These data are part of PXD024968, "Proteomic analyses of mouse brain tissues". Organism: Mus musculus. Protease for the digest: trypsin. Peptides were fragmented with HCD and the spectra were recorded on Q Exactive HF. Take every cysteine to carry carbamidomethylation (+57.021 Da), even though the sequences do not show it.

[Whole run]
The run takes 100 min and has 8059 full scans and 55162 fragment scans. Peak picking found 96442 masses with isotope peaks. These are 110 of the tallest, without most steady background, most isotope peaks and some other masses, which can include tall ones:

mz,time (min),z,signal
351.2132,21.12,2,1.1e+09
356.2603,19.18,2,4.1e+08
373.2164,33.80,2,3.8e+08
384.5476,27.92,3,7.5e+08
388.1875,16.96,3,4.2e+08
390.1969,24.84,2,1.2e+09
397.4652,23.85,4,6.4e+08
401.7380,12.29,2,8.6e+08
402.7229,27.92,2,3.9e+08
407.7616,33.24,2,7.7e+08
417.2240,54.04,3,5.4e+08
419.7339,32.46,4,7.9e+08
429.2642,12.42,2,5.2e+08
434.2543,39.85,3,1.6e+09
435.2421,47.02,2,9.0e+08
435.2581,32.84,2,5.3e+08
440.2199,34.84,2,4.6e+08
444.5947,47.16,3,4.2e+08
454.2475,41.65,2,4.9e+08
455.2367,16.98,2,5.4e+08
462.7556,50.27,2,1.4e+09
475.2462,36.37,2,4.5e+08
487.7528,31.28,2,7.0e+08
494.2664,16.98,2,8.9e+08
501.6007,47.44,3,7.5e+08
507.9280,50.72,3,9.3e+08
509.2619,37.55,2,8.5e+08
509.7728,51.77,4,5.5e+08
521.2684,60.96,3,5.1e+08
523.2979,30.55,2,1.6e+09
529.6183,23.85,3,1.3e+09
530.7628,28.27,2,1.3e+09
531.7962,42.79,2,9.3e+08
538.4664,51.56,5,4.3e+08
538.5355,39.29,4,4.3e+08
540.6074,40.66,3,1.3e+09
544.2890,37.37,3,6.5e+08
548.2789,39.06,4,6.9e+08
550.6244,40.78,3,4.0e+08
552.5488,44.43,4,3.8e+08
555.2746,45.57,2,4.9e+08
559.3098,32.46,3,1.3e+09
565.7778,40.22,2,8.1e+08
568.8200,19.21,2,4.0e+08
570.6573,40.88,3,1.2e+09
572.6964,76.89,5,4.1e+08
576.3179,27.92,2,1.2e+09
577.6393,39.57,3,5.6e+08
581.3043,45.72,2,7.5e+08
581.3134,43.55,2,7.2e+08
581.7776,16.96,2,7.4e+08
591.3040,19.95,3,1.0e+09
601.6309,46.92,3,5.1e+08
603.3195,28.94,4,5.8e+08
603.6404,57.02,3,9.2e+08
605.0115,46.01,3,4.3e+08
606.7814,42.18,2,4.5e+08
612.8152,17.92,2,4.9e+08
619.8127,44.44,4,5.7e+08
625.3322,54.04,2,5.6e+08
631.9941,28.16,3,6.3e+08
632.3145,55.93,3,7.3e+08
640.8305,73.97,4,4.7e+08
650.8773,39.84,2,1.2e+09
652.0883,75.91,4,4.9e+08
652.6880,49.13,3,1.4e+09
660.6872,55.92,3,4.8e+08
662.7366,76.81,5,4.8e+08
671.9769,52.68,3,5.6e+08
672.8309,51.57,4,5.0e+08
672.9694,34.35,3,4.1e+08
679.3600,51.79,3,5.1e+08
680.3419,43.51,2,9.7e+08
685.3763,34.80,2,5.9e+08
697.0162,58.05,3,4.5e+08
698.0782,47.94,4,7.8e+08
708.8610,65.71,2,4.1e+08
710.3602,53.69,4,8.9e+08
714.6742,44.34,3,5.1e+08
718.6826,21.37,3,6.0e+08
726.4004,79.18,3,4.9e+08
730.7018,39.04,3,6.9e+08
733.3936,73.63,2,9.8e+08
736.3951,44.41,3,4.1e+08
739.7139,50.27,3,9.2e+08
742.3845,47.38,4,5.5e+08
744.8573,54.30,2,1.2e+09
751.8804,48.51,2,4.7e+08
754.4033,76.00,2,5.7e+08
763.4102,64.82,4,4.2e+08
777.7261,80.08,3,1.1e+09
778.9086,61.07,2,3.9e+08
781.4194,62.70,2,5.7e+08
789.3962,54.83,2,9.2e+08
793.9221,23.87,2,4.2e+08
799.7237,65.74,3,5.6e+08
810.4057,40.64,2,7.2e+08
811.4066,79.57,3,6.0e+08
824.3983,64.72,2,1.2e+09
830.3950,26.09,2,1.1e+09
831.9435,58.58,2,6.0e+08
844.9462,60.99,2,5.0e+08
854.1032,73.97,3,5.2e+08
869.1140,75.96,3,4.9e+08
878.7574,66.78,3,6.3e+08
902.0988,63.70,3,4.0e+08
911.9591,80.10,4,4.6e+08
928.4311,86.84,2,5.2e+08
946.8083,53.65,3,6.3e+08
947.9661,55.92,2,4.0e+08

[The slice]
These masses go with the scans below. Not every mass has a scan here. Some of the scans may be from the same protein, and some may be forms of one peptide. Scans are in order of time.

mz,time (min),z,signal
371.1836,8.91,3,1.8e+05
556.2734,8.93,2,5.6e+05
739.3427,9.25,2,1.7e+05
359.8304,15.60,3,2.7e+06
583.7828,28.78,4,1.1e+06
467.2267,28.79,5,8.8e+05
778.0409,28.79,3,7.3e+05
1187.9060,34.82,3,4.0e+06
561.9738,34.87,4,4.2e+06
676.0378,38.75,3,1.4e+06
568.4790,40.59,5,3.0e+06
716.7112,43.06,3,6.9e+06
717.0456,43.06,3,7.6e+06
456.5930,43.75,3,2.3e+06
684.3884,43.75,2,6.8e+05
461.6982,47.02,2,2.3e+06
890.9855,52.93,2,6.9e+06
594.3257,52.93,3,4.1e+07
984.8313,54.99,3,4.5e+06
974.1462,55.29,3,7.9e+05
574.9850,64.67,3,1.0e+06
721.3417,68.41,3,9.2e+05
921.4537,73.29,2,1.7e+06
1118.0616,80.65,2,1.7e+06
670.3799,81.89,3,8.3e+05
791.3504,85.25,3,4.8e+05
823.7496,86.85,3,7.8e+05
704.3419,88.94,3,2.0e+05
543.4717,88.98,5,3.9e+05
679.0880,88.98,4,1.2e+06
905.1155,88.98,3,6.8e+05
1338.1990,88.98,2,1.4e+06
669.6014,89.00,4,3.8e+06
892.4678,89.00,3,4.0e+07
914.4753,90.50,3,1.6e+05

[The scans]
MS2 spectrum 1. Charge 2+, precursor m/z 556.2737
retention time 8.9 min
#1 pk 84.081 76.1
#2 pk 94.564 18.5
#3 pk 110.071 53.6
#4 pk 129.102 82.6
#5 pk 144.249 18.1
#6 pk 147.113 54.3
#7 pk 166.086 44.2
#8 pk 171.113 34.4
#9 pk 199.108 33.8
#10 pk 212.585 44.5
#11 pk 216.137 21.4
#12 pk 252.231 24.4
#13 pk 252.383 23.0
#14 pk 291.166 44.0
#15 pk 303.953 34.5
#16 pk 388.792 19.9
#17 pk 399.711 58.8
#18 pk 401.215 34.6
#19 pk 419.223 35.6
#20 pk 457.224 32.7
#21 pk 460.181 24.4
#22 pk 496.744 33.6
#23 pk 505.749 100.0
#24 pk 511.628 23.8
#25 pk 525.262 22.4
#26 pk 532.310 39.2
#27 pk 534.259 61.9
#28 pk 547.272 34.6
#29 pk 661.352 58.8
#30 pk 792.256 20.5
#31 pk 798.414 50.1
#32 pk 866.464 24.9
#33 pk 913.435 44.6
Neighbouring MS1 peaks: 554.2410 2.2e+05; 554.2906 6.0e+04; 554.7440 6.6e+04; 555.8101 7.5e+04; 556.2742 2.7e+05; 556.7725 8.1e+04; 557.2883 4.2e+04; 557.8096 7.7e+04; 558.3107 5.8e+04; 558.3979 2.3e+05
Putative peptide: TPDHEIQGSK, very strong, 99%
Peak assignments: 147.113 [y1], 291.166 [y3], 419.223 [y4], 532.310 [y5], 661.352 [y6], 798.414 [y7], 399.711 [y7^2+], 913.435 [y8], 457.224 [y8^2+], 505.749 [y9^2+], 199.108 [b2], 129.102 [y1-H2O], 216.137 [y2-H2O], 401.215 [y4-H2O], 496.744 [y9-H2O^2+], 171.113 [a2], 547.272 [p-H2O^2+], 84.081 [imm. K-NH3], 110.071 [imm. H]

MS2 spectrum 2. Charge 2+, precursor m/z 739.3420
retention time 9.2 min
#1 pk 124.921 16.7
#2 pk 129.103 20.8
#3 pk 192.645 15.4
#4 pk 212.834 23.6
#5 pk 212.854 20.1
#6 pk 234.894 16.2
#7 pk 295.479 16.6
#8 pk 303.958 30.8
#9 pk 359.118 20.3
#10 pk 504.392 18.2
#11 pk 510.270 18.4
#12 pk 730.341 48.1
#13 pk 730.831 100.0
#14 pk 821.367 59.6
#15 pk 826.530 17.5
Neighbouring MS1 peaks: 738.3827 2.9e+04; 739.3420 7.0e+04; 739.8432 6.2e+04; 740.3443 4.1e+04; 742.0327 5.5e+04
Putative peptide: QDDLGKGGNEESTK, weak, 60%
Peak assignments: 821.367 [y8], 359.118 [b3], 129.103 [y1-H2O], 730.341 [p-H2O^2+], 730.831 [p-NH3^2+]

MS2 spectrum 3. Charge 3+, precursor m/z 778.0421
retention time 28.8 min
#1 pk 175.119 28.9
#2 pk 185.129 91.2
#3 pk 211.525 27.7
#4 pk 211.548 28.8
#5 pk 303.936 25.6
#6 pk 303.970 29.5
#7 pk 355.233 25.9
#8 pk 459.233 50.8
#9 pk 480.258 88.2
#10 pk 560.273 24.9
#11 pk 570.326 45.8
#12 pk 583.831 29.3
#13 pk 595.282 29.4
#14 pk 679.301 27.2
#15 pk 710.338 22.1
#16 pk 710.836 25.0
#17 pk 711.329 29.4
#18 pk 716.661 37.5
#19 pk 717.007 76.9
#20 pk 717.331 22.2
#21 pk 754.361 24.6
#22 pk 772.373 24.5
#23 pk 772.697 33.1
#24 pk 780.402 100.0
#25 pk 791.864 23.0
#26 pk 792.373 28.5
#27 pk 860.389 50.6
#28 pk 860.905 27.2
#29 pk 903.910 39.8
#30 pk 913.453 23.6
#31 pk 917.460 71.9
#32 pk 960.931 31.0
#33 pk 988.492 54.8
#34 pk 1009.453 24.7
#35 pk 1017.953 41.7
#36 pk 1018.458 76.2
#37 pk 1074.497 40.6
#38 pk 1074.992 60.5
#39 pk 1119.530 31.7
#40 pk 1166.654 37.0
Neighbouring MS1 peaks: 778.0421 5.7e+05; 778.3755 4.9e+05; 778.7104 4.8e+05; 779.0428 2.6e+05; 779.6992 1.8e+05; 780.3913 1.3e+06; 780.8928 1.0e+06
Putative peptide: ALLNNSHYYHMAHGKDFASR, very strong, 99%
Peak assignments: 175.119 [y1], 480.258 [y4], 595.282 [y5], 780.402 [y7], 917.460 [y8], 459.233 [y8^2+], 988.492 [y9], 1119.530 [y10], 560.273 [y10^2+], 710.338 [y12^2+], 791.864 [y13^2+], 860.389 [y14^2+], 903.910 [y15^2+], 960.931 [y16^2+], 1017.953 [y17^2+], 1074.497 [y18^2+], 754.361 [y19^3+], 185.129 [b2], 913.453 [b8], 860.905 [b15-NH3^2+], 772.373 [p-NH3^3+], 710.836 [y12^2+ iso1], 792.373 [y13^2+ iso1], 1018.458 [y17^2+ iso1], 1074.992 [y18^2+ iso1]

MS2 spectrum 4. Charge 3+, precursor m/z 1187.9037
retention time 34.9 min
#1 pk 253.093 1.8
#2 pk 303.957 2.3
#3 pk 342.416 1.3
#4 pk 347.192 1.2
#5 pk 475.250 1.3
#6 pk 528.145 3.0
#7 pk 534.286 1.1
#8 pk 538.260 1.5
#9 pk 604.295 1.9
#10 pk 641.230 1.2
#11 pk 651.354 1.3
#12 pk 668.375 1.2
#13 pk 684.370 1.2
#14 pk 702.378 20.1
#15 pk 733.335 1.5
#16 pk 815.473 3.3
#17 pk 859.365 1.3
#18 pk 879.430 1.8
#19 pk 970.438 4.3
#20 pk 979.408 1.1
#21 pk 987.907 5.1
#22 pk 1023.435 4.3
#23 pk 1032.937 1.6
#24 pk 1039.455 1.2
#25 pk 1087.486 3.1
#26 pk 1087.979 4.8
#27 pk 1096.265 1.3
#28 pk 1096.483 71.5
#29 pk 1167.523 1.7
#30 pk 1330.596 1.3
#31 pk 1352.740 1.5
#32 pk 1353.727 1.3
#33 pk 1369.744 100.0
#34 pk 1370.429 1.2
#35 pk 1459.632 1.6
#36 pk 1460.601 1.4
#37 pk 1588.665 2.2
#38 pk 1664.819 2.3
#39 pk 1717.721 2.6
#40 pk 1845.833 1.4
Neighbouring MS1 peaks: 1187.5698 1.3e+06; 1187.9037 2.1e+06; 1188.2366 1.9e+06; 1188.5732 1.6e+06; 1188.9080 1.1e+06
Putative peptide: unassigned

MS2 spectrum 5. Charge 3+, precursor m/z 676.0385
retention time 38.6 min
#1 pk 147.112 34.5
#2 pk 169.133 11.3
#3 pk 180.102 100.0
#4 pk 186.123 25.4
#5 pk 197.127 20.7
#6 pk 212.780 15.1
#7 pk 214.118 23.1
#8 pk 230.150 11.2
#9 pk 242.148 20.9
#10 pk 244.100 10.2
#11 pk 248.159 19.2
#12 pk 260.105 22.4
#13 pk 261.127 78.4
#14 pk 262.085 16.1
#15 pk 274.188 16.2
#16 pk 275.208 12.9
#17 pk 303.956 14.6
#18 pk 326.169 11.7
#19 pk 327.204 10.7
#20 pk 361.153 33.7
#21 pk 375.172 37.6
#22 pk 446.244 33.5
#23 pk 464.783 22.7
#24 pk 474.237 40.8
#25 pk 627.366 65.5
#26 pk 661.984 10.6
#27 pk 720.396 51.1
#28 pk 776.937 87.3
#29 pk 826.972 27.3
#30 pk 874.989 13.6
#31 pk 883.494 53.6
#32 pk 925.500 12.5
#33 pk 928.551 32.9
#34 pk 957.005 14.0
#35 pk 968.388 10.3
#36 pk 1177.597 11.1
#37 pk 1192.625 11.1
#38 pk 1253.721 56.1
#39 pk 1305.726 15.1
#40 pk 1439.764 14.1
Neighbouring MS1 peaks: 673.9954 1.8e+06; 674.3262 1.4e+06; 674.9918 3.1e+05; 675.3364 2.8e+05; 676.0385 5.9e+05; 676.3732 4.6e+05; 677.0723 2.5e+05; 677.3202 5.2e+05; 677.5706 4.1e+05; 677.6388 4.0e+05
Putative peptide: IM[Oxidation]NVIGEPIDERGPIKTK, very strong, 99%
Peak assignments: 147.112 [y1], 248.159 [y2], 928.551 [y8], 464.783 [y8^2+], 1253.721 [y11], 627.366 [y11^2+], 1439.764 [y13], 720.396 [y13^2+], 776.937 [y14^2+], 883.494 [y16^2+], 957.005 [y17^2+], 261.127 [b2], 375.172 [b3], 474.237 [b4], 230.150 [y2-H2O], 874.989 [y16-NH3^2+], 197.127 [b2-CH4SO], 446.244 [a4], 186.123 [internal-NV-CO], 214.118 [internal-NV], 262.085 [internal-M[Oxidation]N], 326.169 [internal-PID], 327.204 [internal-NVI], 361.153 [internal-M[Oxidation]NV]

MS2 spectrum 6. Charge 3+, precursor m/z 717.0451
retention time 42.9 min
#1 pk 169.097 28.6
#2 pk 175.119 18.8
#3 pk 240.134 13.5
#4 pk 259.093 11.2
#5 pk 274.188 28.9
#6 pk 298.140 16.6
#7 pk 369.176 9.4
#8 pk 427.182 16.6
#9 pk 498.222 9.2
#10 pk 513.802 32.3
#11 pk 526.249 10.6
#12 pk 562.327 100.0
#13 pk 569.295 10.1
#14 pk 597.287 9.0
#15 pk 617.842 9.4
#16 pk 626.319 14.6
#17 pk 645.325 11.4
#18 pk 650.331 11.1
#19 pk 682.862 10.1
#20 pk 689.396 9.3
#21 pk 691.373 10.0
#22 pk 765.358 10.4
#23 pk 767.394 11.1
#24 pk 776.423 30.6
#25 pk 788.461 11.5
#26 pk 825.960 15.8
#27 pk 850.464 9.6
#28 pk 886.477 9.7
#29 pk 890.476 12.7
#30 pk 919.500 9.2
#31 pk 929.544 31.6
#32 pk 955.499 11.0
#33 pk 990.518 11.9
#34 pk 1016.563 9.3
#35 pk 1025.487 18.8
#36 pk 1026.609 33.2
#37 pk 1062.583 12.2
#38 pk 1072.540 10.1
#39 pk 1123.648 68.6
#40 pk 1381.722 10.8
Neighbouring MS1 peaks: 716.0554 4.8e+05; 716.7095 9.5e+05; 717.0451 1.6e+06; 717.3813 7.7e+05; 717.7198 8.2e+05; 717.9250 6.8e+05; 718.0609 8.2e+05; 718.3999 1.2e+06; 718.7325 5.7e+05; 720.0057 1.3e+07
Putative peptide: EEAAPPTPAPDDLAQLKNLR via the M+3 peak, very weak, 35%
Peak assignments: 175.119 [y1], 776.423 [y14^2+], 259.093 [b2], 498.222 [b5]

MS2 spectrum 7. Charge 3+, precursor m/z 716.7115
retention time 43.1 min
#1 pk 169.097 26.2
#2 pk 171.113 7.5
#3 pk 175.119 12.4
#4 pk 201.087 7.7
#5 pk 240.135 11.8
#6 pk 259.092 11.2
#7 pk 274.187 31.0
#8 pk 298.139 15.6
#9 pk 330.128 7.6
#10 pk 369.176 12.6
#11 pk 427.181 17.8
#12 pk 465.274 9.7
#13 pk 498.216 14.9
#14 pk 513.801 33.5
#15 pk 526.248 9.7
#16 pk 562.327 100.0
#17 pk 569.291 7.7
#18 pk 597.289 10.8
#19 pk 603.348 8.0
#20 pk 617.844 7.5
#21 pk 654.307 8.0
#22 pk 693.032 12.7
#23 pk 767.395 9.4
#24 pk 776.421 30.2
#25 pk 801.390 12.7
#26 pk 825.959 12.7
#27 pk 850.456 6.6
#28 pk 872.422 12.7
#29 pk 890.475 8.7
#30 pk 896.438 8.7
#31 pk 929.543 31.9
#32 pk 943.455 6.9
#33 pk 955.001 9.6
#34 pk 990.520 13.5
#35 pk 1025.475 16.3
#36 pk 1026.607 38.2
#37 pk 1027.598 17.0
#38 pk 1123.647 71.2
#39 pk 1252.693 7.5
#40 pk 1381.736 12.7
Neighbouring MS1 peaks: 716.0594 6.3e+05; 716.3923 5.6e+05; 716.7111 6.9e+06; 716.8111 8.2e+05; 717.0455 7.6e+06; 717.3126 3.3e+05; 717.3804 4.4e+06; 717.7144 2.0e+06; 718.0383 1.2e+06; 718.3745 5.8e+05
Putative peptide: EEAAPPTPAPDDLAQLKNLR via the M+2 peak, very weak, 35%
Peak assignments: 175.119 [y1], 776.421 [y14^2+], 259.092 [b2], 330.128 [b3], 498.216 [b5], 943.455 [b10-H2O]

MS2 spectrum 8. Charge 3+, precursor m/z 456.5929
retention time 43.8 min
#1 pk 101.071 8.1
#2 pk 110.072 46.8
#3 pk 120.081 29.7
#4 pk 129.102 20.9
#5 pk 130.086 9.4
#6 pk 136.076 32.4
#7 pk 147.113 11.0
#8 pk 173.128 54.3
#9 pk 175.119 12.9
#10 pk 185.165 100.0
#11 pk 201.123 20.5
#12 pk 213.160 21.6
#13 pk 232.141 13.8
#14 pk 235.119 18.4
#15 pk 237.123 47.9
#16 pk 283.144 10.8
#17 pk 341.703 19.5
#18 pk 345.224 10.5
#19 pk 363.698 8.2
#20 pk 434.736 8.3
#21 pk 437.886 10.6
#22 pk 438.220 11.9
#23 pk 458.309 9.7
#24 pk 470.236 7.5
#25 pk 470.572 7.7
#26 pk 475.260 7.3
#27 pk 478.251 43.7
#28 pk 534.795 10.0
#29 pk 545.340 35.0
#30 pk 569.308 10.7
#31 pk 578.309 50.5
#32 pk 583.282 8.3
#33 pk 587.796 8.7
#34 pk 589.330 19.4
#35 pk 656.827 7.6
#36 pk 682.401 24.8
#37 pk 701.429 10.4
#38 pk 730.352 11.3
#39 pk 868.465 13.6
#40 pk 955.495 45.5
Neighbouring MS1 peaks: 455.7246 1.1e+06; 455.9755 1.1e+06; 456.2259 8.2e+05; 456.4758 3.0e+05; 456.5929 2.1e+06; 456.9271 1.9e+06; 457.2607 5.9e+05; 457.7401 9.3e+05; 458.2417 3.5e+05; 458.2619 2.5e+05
Putative peptide: VISLSGEHSIIGR, very strong, 99%
Peak assignments: 175.119 [y1], 232.141 [y2], 345.224 [y3], 458.309 [y4], 545.340 [y5], 682.401 [y6], 341.703 [y6^2+], 868.465 [y8], 434.736 [y8^2+], 955.495 [y9], 478.251 [y9^2+], 534.795 [y10^2+], 578.309 [y11^2+], 213.160 [b2], 569.308 [y11-H2O^2+], 185.165 [a2], 173.128 [internal-IS-CO], 201.123 [internal-IS], 110.072 [imm. H]

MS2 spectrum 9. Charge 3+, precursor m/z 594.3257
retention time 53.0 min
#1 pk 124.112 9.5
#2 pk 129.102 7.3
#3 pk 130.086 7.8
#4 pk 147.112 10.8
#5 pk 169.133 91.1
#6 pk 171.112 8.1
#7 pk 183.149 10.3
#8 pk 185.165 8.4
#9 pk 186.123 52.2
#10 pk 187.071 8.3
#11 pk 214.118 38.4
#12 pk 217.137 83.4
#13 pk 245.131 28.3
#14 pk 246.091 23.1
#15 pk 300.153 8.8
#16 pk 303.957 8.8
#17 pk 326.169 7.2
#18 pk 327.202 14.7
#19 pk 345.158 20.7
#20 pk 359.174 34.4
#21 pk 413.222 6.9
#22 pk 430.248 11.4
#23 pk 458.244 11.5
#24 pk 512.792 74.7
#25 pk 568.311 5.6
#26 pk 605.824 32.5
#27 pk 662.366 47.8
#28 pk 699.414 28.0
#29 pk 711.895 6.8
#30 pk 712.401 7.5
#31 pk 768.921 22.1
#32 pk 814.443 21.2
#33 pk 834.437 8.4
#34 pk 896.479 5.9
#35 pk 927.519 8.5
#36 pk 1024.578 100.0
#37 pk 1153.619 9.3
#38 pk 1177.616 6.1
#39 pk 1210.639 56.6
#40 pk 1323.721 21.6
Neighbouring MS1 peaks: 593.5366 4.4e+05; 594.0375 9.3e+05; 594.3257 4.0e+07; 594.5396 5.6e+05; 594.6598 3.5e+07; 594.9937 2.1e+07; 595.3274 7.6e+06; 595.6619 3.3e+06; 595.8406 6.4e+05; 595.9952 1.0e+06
Putative peptide: IMNVIGEPIDERGPIK, very strong, 99%
Peak assignments: 147.112 [y1], 699.414 [y6], 814.443 [y7], 927.519 [y8], 1024.578 [y9], 512.792 [y9^2+], 1153.619 [y10], 1210.639 [y11], 605.824 [y11^2+], 1323.721 [y12], 662.366 [y12^2+], 711.895 [y13^2+], 768.921 [y14^2+], 834.437 [y15^2+], 245.131 [b2], 359.174 [b3], 458.244 [b4], 129.102 [y1-H2O], 130.086 [y1-NH3], 568.311 [y10-H2O^2+], 217.137 [a2], 430.248 [a4], 171.112 [internal-IG], 186.123 [internal-NV-CO], 187.071 [internal-GE], 214.118 [internal-NV], 246.091 [internal-MN], 300.153 [internal-IGE], 326.169 [internal-PID], 327.202 [internal-NVI], 345.158 [internal-MNV], 712.401 [y13^2+ iso1]

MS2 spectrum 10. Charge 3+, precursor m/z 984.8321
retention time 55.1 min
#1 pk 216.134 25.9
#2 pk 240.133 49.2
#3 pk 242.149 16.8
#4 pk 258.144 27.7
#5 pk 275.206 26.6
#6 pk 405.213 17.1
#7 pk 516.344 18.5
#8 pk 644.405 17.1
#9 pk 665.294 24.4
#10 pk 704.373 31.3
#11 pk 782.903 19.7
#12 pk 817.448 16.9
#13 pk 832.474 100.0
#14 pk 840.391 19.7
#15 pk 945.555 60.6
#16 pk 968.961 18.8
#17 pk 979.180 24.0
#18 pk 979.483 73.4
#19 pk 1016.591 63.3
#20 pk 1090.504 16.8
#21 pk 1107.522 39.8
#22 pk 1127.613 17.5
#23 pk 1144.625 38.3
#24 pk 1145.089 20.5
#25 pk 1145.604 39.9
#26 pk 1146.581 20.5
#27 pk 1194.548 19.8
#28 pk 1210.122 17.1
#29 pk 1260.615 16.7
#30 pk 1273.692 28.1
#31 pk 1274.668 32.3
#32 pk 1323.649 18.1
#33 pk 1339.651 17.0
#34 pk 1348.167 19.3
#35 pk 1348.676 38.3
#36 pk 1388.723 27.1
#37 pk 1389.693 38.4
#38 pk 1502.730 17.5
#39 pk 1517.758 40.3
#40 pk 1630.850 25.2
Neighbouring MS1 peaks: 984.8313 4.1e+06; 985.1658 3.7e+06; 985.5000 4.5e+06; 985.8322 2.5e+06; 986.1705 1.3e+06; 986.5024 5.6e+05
Putative peptide: QQIQHHSSFASALESLTEFSRRHQK, weak, 60%
Peak assignments: 1388.723 [y11], 1517.758 [y12], 1630.850 [y13], 1348.676 [y23^2+], 1339.651 [b23^2+], 258.144 [y2-NH3]

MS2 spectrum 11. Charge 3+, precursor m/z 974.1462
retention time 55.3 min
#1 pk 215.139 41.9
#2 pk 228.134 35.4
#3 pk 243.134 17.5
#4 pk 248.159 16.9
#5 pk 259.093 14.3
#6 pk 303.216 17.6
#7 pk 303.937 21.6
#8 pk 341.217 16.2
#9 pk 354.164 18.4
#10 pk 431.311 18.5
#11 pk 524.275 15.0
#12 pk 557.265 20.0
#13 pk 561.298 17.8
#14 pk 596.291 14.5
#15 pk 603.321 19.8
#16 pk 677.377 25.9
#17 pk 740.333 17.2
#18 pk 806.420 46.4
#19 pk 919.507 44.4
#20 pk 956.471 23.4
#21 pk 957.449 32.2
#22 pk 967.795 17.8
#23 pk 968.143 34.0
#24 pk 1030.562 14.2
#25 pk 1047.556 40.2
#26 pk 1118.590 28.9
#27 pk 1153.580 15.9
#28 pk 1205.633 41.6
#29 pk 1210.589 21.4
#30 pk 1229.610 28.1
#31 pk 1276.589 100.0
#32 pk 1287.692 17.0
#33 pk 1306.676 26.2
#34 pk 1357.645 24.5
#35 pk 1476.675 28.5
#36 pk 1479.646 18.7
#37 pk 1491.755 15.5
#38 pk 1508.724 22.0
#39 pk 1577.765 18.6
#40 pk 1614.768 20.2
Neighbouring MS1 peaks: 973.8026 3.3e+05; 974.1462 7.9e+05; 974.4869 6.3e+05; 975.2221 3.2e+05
Putative peptide: no confident match

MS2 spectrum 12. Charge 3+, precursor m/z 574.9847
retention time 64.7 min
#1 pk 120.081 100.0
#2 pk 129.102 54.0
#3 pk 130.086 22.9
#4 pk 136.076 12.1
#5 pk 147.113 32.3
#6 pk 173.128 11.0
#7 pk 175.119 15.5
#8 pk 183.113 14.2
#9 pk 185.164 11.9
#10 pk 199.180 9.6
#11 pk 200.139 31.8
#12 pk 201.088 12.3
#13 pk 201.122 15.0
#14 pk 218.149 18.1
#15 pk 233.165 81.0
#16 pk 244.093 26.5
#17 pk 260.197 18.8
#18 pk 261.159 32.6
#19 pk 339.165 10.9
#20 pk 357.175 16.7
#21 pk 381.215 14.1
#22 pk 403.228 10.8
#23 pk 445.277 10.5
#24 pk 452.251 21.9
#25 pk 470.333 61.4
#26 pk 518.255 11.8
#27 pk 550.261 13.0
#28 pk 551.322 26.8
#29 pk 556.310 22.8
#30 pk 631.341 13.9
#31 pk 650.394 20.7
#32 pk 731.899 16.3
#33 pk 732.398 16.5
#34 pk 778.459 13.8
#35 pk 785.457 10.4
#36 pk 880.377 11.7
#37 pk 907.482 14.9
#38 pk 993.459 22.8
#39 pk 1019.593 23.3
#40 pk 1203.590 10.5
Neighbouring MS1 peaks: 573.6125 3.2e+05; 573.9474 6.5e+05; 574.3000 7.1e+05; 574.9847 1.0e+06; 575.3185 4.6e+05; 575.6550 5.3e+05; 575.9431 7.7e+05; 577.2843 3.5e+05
Putative peptide: FLISDQPHSIDPLLK, strong, 90%
Peak assignments: 147.113 [y1], 260.197 [y2], 470.333 [y4], 1019.593 [y9], 731.899 [y13^2+], 261.159 [b2], 129.102 [y1-H2O], 130.086 [y1-NH3], 233.165 [a2], 173.128 [internal-IS-CO], 183.113 [internal-IS-H2O], 201.122 [internal-IS], 244.093 [internal-DQ], 550.261 [internal-PHSID], 120.081 [imm. F], 732.398 [y13^2+ iso1]
Further peaks fit a co-eluting peptide: ETAETDTAEQVVASFK, charge 3, m/z 575.94; its peaks: 381.215 [y3], 452.251 [y4], 551.322 [y5], 907.482 [y8]

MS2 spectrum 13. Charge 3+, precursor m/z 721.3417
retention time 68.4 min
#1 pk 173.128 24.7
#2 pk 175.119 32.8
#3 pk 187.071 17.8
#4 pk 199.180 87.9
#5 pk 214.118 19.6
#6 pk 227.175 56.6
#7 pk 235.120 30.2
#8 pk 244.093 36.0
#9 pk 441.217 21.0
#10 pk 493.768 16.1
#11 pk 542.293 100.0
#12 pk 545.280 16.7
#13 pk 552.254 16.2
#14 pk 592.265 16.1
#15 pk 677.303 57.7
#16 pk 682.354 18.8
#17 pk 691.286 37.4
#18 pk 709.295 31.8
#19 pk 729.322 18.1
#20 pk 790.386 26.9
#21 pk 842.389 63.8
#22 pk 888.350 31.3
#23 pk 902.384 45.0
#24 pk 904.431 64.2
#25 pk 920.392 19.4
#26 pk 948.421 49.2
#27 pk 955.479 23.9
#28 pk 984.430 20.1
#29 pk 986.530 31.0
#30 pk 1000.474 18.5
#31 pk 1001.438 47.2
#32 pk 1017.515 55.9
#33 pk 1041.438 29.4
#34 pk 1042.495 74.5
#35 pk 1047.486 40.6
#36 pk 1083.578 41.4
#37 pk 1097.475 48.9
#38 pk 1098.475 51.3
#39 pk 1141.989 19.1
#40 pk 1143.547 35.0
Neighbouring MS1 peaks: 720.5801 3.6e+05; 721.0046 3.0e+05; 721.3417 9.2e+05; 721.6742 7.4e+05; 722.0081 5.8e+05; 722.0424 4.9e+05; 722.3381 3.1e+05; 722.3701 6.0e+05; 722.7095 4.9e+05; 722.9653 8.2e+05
Putative peptide: EMDPHVPNVTSLCLQYMK, strong, 90%
Peak assignments: 441.217 [y3], 682.354 [y5], 842.389 [y6], 955.479 [y7], 1042.495 [y8], 1143.547 [y9], 709.295 [b6], 920.392 [b8], 552.254 [y4-NH3], 691.286 [b6-H2O], 902.384 [b8-H2O], 1001.438 [b9-H2O], 545.280 [internal-PHVPN]

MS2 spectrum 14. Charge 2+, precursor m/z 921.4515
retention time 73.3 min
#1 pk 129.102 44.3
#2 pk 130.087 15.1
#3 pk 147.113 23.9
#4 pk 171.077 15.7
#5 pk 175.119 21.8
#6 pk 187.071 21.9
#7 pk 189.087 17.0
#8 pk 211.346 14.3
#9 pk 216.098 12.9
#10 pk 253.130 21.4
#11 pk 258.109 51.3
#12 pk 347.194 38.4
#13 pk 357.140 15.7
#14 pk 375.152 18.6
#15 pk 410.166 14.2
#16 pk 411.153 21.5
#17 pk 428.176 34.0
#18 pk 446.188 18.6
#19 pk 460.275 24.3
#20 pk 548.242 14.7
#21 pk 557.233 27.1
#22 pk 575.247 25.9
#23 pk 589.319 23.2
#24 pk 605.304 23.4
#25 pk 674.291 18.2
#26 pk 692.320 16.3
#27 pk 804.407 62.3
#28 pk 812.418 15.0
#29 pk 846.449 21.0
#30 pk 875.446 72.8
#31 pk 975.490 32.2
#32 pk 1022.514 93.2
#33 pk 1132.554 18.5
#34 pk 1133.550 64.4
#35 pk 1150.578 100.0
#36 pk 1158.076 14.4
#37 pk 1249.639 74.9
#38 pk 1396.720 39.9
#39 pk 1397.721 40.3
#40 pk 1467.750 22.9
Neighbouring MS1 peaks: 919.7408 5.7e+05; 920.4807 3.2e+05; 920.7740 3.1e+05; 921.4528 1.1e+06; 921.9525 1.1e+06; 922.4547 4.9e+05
Putative peptide: STGEAFVQFASQEIAEK, very strong, 99%
Peak assignments: 147.113 [y1], 347.194 [y3], 460.275 [y4], 589.319 [y5], 804.407 [y7], 875.446 [y8], 1022.514 [y9], 1150.578 [y10], 1249.639 [y11], 1396.720 [y12], 1467.750 [y13], 189.087 [b2], 375.152 [b4], 446.188 [b5], 692.320 [b7], 129.102 [y1-H2O], 130.087 [y1-NH3], 1132.554 [y10-H2O], 1133.550 [y10-NH3], 171.077 [b2-H2O], 357.140 [b4-H2O], 428.176 [b5-H2O], 575.247 [b6-H2O], 187.071 [internal-GE], 216.098 [internal-SQ], 258.109 [internal-QE], 1397.721 [y12 iso1]

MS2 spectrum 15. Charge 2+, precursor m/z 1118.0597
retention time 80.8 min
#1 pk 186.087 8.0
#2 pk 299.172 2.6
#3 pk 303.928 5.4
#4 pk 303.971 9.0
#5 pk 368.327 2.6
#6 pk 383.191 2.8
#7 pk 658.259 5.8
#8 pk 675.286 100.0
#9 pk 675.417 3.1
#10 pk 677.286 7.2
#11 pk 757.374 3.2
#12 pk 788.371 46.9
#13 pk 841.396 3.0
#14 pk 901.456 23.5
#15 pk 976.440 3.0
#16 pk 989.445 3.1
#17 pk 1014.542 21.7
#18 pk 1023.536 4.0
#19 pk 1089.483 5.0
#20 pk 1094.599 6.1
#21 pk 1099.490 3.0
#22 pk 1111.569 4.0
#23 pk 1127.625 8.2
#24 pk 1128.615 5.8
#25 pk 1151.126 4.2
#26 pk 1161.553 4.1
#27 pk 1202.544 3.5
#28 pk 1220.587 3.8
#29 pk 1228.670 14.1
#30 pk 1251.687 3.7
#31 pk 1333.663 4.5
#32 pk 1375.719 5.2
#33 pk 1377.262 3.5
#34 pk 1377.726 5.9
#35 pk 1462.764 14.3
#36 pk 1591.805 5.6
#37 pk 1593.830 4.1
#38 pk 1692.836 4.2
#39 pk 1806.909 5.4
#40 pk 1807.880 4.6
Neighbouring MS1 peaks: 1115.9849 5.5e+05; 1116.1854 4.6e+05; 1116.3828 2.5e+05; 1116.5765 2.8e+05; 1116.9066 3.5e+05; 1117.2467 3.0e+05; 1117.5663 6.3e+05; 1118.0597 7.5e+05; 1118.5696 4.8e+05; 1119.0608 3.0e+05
Putative peptide: no peptide assigned
Several fragments fit a peptide of similar m/z: ANIENTESFTLLIIPECNR, charge 2, m/z 1117.57; its peaks: 186.087 [b2], 299.172 [b3], 675.286 [y5], 788.371 [y6], 901.456 [y7], 1014.542 [y8], 1127.625 [y9], 1220.587 [b11], 1228.670 [y10], 1333.663 [b12], 1462.764 [y12], 1591.805 [y13], 1806.909 [y15]

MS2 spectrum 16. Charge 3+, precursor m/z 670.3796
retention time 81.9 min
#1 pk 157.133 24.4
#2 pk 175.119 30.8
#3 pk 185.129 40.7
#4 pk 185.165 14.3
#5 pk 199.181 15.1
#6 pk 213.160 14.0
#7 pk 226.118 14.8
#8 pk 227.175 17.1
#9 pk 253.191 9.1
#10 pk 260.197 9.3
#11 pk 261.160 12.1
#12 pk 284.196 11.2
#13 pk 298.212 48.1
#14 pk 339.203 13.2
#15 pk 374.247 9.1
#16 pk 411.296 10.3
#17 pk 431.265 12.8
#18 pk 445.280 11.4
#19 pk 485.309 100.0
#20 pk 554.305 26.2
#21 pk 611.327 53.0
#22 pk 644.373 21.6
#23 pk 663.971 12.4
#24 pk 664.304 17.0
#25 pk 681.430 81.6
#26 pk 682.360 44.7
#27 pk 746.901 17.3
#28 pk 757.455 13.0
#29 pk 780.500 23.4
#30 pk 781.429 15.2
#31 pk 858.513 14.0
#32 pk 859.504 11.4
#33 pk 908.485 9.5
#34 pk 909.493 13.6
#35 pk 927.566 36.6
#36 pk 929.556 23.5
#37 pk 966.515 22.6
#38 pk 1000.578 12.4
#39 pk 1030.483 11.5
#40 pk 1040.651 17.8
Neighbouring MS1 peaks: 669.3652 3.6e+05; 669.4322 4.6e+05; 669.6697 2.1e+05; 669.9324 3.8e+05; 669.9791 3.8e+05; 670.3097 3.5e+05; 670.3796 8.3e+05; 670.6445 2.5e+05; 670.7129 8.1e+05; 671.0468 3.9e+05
Putative peptide: VLAFLSLAEVGQVAGPGPQR, very strong, 99%
Peak assignments: 175.119 [y1], 554.305 [y5], 611.327 [y6], 682.360 [y7], 781.429 [y8], 909.493 [y9], 966.515 [y10], 213.160 [b2], 284.196 [b3], 431.265 [b4], 185.165 [a2], 226.118 [internal-AGP], 445.280 [internal-LAFL]

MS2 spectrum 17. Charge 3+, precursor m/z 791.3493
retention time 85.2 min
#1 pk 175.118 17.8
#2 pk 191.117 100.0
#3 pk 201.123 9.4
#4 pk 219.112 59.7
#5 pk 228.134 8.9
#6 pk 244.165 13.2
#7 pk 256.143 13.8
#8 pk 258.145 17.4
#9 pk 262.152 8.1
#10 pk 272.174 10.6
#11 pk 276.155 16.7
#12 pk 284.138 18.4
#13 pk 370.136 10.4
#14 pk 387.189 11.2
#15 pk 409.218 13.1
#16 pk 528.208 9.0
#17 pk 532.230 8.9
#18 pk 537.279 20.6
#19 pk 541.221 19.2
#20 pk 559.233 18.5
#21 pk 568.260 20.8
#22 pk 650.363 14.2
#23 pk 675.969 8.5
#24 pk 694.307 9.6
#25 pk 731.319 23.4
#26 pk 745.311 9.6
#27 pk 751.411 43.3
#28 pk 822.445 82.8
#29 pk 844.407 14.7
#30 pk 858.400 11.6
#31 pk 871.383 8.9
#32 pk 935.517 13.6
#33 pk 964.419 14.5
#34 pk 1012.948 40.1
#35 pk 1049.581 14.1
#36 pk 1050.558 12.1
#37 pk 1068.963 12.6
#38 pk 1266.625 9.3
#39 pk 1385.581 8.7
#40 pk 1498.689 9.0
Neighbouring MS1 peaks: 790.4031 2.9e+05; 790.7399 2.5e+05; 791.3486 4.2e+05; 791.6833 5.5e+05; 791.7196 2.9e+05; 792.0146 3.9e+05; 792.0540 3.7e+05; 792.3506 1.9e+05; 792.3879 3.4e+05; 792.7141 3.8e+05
Putative peptide: AFEPWEDIQENFLYYEEK and a sodium ion in place of a proton (+21.982 Da), position not fixed by the fragments, weak, 40%
Peak assignments: 276.155 [y2], 568.260 [y4], 731.319 [y5], 844.407 [y6], 871.383 [y13^2+], 964.419 [y14^2+], 1012.948 [y15^2+], 219.112 [b2], 258.145 [y2-H2O], 387.189 [y3-H2O], 1068.963 [y16-NH3^2+], 191.117 [a2], 256.143 [internal-PW-CO], 284.138 [internal-PW], 528.208 [internal-PWED]

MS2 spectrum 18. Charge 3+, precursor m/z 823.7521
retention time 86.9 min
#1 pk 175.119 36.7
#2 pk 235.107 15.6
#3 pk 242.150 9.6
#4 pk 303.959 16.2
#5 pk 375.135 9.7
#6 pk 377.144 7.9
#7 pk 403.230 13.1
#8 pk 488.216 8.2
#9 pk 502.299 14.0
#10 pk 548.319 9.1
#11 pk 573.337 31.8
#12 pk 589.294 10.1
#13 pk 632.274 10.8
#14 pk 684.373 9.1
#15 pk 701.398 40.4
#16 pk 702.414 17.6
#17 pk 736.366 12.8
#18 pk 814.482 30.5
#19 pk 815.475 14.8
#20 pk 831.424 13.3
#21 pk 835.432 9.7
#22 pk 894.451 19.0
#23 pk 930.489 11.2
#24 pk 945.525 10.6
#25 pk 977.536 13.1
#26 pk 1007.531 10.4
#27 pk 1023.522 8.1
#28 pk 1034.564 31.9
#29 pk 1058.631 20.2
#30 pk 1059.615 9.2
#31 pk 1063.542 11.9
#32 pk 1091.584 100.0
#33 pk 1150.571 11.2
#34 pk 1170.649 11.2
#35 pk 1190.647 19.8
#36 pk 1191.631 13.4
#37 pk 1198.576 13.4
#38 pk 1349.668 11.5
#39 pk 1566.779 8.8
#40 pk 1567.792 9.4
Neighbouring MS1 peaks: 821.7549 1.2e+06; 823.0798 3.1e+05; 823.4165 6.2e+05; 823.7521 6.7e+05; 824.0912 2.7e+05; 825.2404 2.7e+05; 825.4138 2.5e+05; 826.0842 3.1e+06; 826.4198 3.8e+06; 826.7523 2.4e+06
Putative peptide: unassigned
Several fragments fit a peptide of similar m/z: GHMLADVVAIIGTQDIVFGEIDR, charge 3, m/z 823.76; its peaks: 175.119 [y1], 403.230 [y3], 589.294 [y5], 736.366 [y6], 835.432 [y7], 894.451 [b9], 1007.531 [b10], 1063.542 [y9], 1349.668 [y12]

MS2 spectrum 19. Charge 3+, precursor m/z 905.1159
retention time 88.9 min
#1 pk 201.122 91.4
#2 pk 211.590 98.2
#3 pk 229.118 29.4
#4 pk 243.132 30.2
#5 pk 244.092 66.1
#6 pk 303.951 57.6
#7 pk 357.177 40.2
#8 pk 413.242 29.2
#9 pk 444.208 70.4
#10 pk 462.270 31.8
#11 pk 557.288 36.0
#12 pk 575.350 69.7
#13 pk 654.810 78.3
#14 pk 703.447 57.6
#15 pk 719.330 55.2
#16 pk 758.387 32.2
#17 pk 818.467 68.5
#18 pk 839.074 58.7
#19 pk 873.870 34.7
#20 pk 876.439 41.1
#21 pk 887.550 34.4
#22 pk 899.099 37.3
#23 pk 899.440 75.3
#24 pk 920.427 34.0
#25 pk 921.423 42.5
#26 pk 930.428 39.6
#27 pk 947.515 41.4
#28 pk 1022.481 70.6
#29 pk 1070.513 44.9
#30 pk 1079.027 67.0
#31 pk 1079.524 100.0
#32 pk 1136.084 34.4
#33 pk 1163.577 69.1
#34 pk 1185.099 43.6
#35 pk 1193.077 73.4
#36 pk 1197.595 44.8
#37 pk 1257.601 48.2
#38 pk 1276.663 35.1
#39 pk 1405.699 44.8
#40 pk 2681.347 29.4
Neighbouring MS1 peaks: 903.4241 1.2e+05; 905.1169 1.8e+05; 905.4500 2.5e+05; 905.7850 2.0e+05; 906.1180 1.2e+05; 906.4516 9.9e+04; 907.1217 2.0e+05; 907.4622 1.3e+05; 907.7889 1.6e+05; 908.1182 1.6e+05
Putative peptide: SLQDIIAILGMDELSEEDKLTVSR with a potassium ion in place of a proton (+37.956 Da); the site is not settled, strong, 90%
Peak assignments: 462.270 [y4], 575.350 [y5], 703.447 [y6], 818.467 [y7], 947.515 [y8], 1163.577 [y10], 1276.663 [y11], 1405.699 [y12], 873.870 [y15^2+], 930.428 [y16^2+], 1022.481 [y18^2+], 1079.027 [y19^2+], 1193.077 [y21^2+], 201.122 [b2], 444.208 [b4], 557.288 [b5], 921.423 [y16-H2O^2+], 1070.513 [y19-NH3^2+], 899.099 [p-H2O^3+], 899.440 [p-NH3^3+], 229.118 [internal-DI], 243.132 [internal-EL], 244.092 [internal-QD], 357.177 [internal-LQD], 1079.524 [y19^2+ iso1]

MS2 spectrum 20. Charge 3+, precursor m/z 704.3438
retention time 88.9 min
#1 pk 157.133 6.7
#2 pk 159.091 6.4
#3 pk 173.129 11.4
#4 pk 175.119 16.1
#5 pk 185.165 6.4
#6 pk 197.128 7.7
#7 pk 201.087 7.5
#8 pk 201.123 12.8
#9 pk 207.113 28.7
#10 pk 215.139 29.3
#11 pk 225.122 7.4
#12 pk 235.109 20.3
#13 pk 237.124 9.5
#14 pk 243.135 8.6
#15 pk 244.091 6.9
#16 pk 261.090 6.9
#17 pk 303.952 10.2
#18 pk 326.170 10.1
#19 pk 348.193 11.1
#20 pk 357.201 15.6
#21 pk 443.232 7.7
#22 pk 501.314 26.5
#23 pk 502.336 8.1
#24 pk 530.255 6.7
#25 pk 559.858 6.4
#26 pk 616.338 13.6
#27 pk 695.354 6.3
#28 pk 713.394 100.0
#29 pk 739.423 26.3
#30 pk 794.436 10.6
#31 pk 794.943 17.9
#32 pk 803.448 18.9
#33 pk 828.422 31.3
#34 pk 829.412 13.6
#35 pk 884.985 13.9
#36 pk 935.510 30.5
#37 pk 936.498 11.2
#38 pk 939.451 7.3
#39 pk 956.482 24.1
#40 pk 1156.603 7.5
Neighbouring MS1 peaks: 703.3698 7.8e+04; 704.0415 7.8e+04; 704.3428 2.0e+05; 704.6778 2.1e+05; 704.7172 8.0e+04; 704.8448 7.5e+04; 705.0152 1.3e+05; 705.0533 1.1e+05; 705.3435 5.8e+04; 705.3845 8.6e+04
Putative peptide: SFIAEFMESLQDPDLNVR, very strong, 99%
Peak assignments: 175.119 [y1], 501.314 [y4], 616.338 [y5], 713.394 [y6], 357.201 [y6^2+], 828.422 [y7], 956.482 [y8], 1156.603 [y10], 235.109 [b2], 348.193 [b3], 939.451 [y8-NH3], 530.255 [b5-H2O], 207.113 [a2], 173.129 [internal-SL-CO], 201.087 [internal-AE], 201.123 [internal-SL], 244.091 [internal-QD], 261.090 [internal-ME], 326.170 [internal-PDL]

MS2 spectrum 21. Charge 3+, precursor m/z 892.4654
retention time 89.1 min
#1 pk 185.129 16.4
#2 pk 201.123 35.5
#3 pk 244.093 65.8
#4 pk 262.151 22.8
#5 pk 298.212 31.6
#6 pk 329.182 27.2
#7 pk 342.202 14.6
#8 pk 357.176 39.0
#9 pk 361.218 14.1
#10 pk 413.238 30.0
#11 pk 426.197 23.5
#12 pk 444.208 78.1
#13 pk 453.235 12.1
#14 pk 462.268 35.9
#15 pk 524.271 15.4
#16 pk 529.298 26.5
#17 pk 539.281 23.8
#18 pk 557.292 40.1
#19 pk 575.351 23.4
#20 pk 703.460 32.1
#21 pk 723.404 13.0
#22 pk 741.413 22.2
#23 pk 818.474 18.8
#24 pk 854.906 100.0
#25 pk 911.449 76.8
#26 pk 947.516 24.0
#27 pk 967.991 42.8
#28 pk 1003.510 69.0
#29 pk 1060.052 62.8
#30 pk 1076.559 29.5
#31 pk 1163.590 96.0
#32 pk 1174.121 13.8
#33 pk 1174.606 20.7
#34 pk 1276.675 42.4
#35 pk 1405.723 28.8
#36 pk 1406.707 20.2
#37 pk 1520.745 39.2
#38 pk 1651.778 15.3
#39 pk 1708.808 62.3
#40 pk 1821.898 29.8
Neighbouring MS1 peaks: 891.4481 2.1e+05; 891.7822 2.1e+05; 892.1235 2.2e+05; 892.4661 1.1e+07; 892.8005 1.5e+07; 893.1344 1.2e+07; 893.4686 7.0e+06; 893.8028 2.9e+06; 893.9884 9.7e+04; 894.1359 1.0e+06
Against scan 19, the neutral mass is about 37.95 Da lighter. The peaks in common include that scan's b5, y4, y5, y7, y8, y10, y11 and y12. Shifted by that mass, divided by the ion's charge: scan 19's y15^2+ to 854.906, y16^2+ to 911.449, y18^2+ to 1003.510, y19^2+ to 1060.052.
Putative peptide: SLQDIIAILGMDELSEEDKLTVSR, very strong, 99%
Peak assignments: 262.151 [y2], 361.218 [y3], 462.268 [y4], 575.351 [y5], 818.474 [y7], 947.516 [y8], 1076.559 [y9], 1163.590 [y10], 1276.675 [y11], 1405.723 [y12], 1520.745 [y13], 1651.778 [y14], 1708.808 [y15], 854.906 [y15^2+], 1821.898 [y16], 911.449 [y16^2+], 967.991 [y17^2+], 1003.510 [y18^2+], 1060.052 [y19^2+], 201.123 [b2], 329.182 [b3], 444.208 [b4], 557.292 [b5], 741.413 [b7], 426.197 [b4-H2O], 539.281 [b5-H2O], 723.404 [b7-H2O], 529.298 [a5], 185.129 [internal-IA], 244.093 [internal-QD], 298.212 [internal-IIA], 342.202 [internal-DII], 357.176 [internal-LQD], 413.238 [internal-DIIA]

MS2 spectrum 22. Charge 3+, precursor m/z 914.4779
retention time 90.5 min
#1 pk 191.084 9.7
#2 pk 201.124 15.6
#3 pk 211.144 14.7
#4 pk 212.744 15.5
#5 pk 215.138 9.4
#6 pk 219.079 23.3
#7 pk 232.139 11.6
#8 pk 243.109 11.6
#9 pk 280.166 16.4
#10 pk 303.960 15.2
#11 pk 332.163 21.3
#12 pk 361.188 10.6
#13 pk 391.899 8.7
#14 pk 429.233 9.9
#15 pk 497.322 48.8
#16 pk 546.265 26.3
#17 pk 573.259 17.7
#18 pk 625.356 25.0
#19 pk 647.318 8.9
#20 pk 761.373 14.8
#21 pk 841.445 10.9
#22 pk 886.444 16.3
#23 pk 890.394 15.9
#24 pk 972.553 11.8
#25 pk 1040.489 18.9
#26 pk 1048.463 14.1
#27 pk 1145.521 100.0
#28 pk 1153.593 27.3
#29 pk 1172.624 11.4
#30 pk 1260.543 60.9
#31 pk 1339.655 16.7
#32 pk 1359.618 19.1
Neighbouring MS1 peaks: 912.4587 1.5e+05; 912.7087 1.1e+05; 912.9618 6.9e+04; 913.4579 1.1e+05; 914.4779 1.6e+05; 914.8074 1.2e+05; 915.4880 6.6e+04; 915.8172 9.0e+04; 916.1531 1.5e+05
Putative peptide: SMIVSLDILPLSLVDPSAESQGQEGR, strong, 90%
Peak assignments: 232.139 [y2], 361.188 [y3], 546.265 [y5], 890.394 [y8], 1048.463 [y10], 1145.521 [y11], 573.259 [y11^2+], 1260.543 [y12], 1359.618 [y13], 219.079 [b2], 332.163 [b3], 972.553 [b9], 841.445 [b8-H2O], 191.084 [a2], 201.124 [internal-SL], 211.144 [internal-LP], 429.233 [internal-SLDI], 625.356 [internal-PLSLVD]

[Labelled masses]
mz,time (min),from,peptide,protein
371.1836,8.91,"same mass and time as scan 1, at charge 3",TPDHEIQGSK,Myot
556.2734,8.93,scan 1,TPDHEIQGSK,Myot
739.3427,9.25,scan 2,QDDLGKGGNEESTK (uncertain),"Sod1, if the peptide is right"
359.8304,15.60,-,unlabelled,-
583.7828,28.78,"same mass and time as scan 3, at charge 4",ALLNNSHYYHMAHGKDFASR,Dld
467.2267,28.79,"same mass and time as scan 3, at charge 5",ALLNNSHYYHMAHGKDFASR,Dld
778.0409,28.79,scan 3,ALLNNSHYYHMAHGKDFASR,Dld
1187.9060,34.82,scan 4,unlabelled,-
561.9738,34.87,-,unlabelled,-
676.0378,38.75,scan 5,IM[Oxidation]NVIGEPIDERGPIKTK,Atp5f1b
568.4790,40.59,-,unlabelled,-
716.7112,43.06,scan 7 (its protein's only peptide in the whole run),EEAAPPTPAPDDLAQLKNLR via the M+2 peak (only a guess),"Mtdh, if the peptide is right (rests on one peptide)"
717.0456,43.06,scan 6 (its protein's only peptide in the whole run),EEAAPPTPAPDDLAQLKNLR via the M+3 peak (only a guess),"Mtdh, if the peptide is right (rests on one peptide)"
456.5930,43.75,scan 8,VISLSGEHSIIGR,Sod1
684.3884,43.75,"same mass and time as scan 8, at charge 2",VISLSGEHSIIGR,Sod1
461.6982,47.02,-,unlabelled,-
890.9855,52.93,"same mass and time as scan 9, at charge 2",IMNVIGEPIDERGPIK,Atp5f1b
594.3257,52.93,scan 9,IMNVIGEPIDERGPIK,Atp5f1b
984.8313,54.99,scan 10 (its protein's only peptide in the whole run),QQIQHHSSFASALESLTEFSRRHQK (uncertain),"Brip1, if the peptide is right (rests on one peptide)"
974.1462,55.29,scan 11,unlabelled,-
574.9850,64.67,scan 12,FLISDQPHSIDPLLK,Cand2
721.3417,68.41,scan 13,EMDPHVPNVTSLCLQYMK,Cand2
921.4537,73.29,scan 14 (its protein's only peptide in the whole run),STGEAFVQFASQEIAEK,Hnrnph1 (or a close relative) (rests on one peptide)
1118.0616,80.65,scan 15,unlabelled,-
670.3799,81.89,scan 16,VLAFLSLAEVGQVAGPGPQR,Cand2
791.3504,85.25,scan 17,AFEPWEDIQENFLYYEEK with a sodium ion in place of a proton (+21.982 Da); the site is not settled (only a guess),"Apobec2, if the peptide is right"
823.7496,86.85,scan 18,unlabelled,-
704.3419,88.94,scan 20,SFIAEFMESLQDPDLNVR,Cand2
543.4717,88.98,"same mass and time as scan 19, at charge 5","SLQDIIAILGMDELSEEDKLTVSR plus a potassium ion in place of a proton (+37.956 Da), site not determined",Atp5f1b
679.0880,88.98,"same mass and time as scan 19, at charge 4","SLQDIIAILGMDELSEEDKLTVSR, carrying a potassium ion in place of a proton (+37.956 Da) at an undetermined site",Atp5f1b
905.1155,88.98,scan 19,SLQDIIAILGMDELSEEDKLTVSR with a potassium ion in place of a proton (+37.956 Da) (unlocalised),Atp5f1b
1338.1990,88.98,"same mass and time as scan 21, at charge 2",SLQDIIAILGMDELSEEDKLTVSR,Atp5f1b
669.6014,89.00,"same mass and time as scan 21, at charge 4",SLQDIIAILGMDELSEEDKLTVSR,Atp5f1b
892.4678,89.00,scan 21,SLQDIIAILGMDELSEEDKLTVSR,Atp5f1b
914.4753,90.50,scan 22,SMIVSLDILPLSLVDPSAESQGQEGR,Ttn (or a close relative)

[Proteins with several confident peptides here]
- Scans 5, 9, 19 and 21: 3 peptides of ATP synthase F(1) complex catalytic subunit beta, mitochondrial (Atp5f1b, P56480). These scans cover residues 144-161 and 433-456 of its 529 residues.
- Scans 12, 13, 16 and 20: 4 peptides of Cullin-associated NEDD8-dissociated protein 2 (Cand2, Q6ZQ73). These scans cover residues 292-309, 840-859 and 995-1027 of its 1235 residues.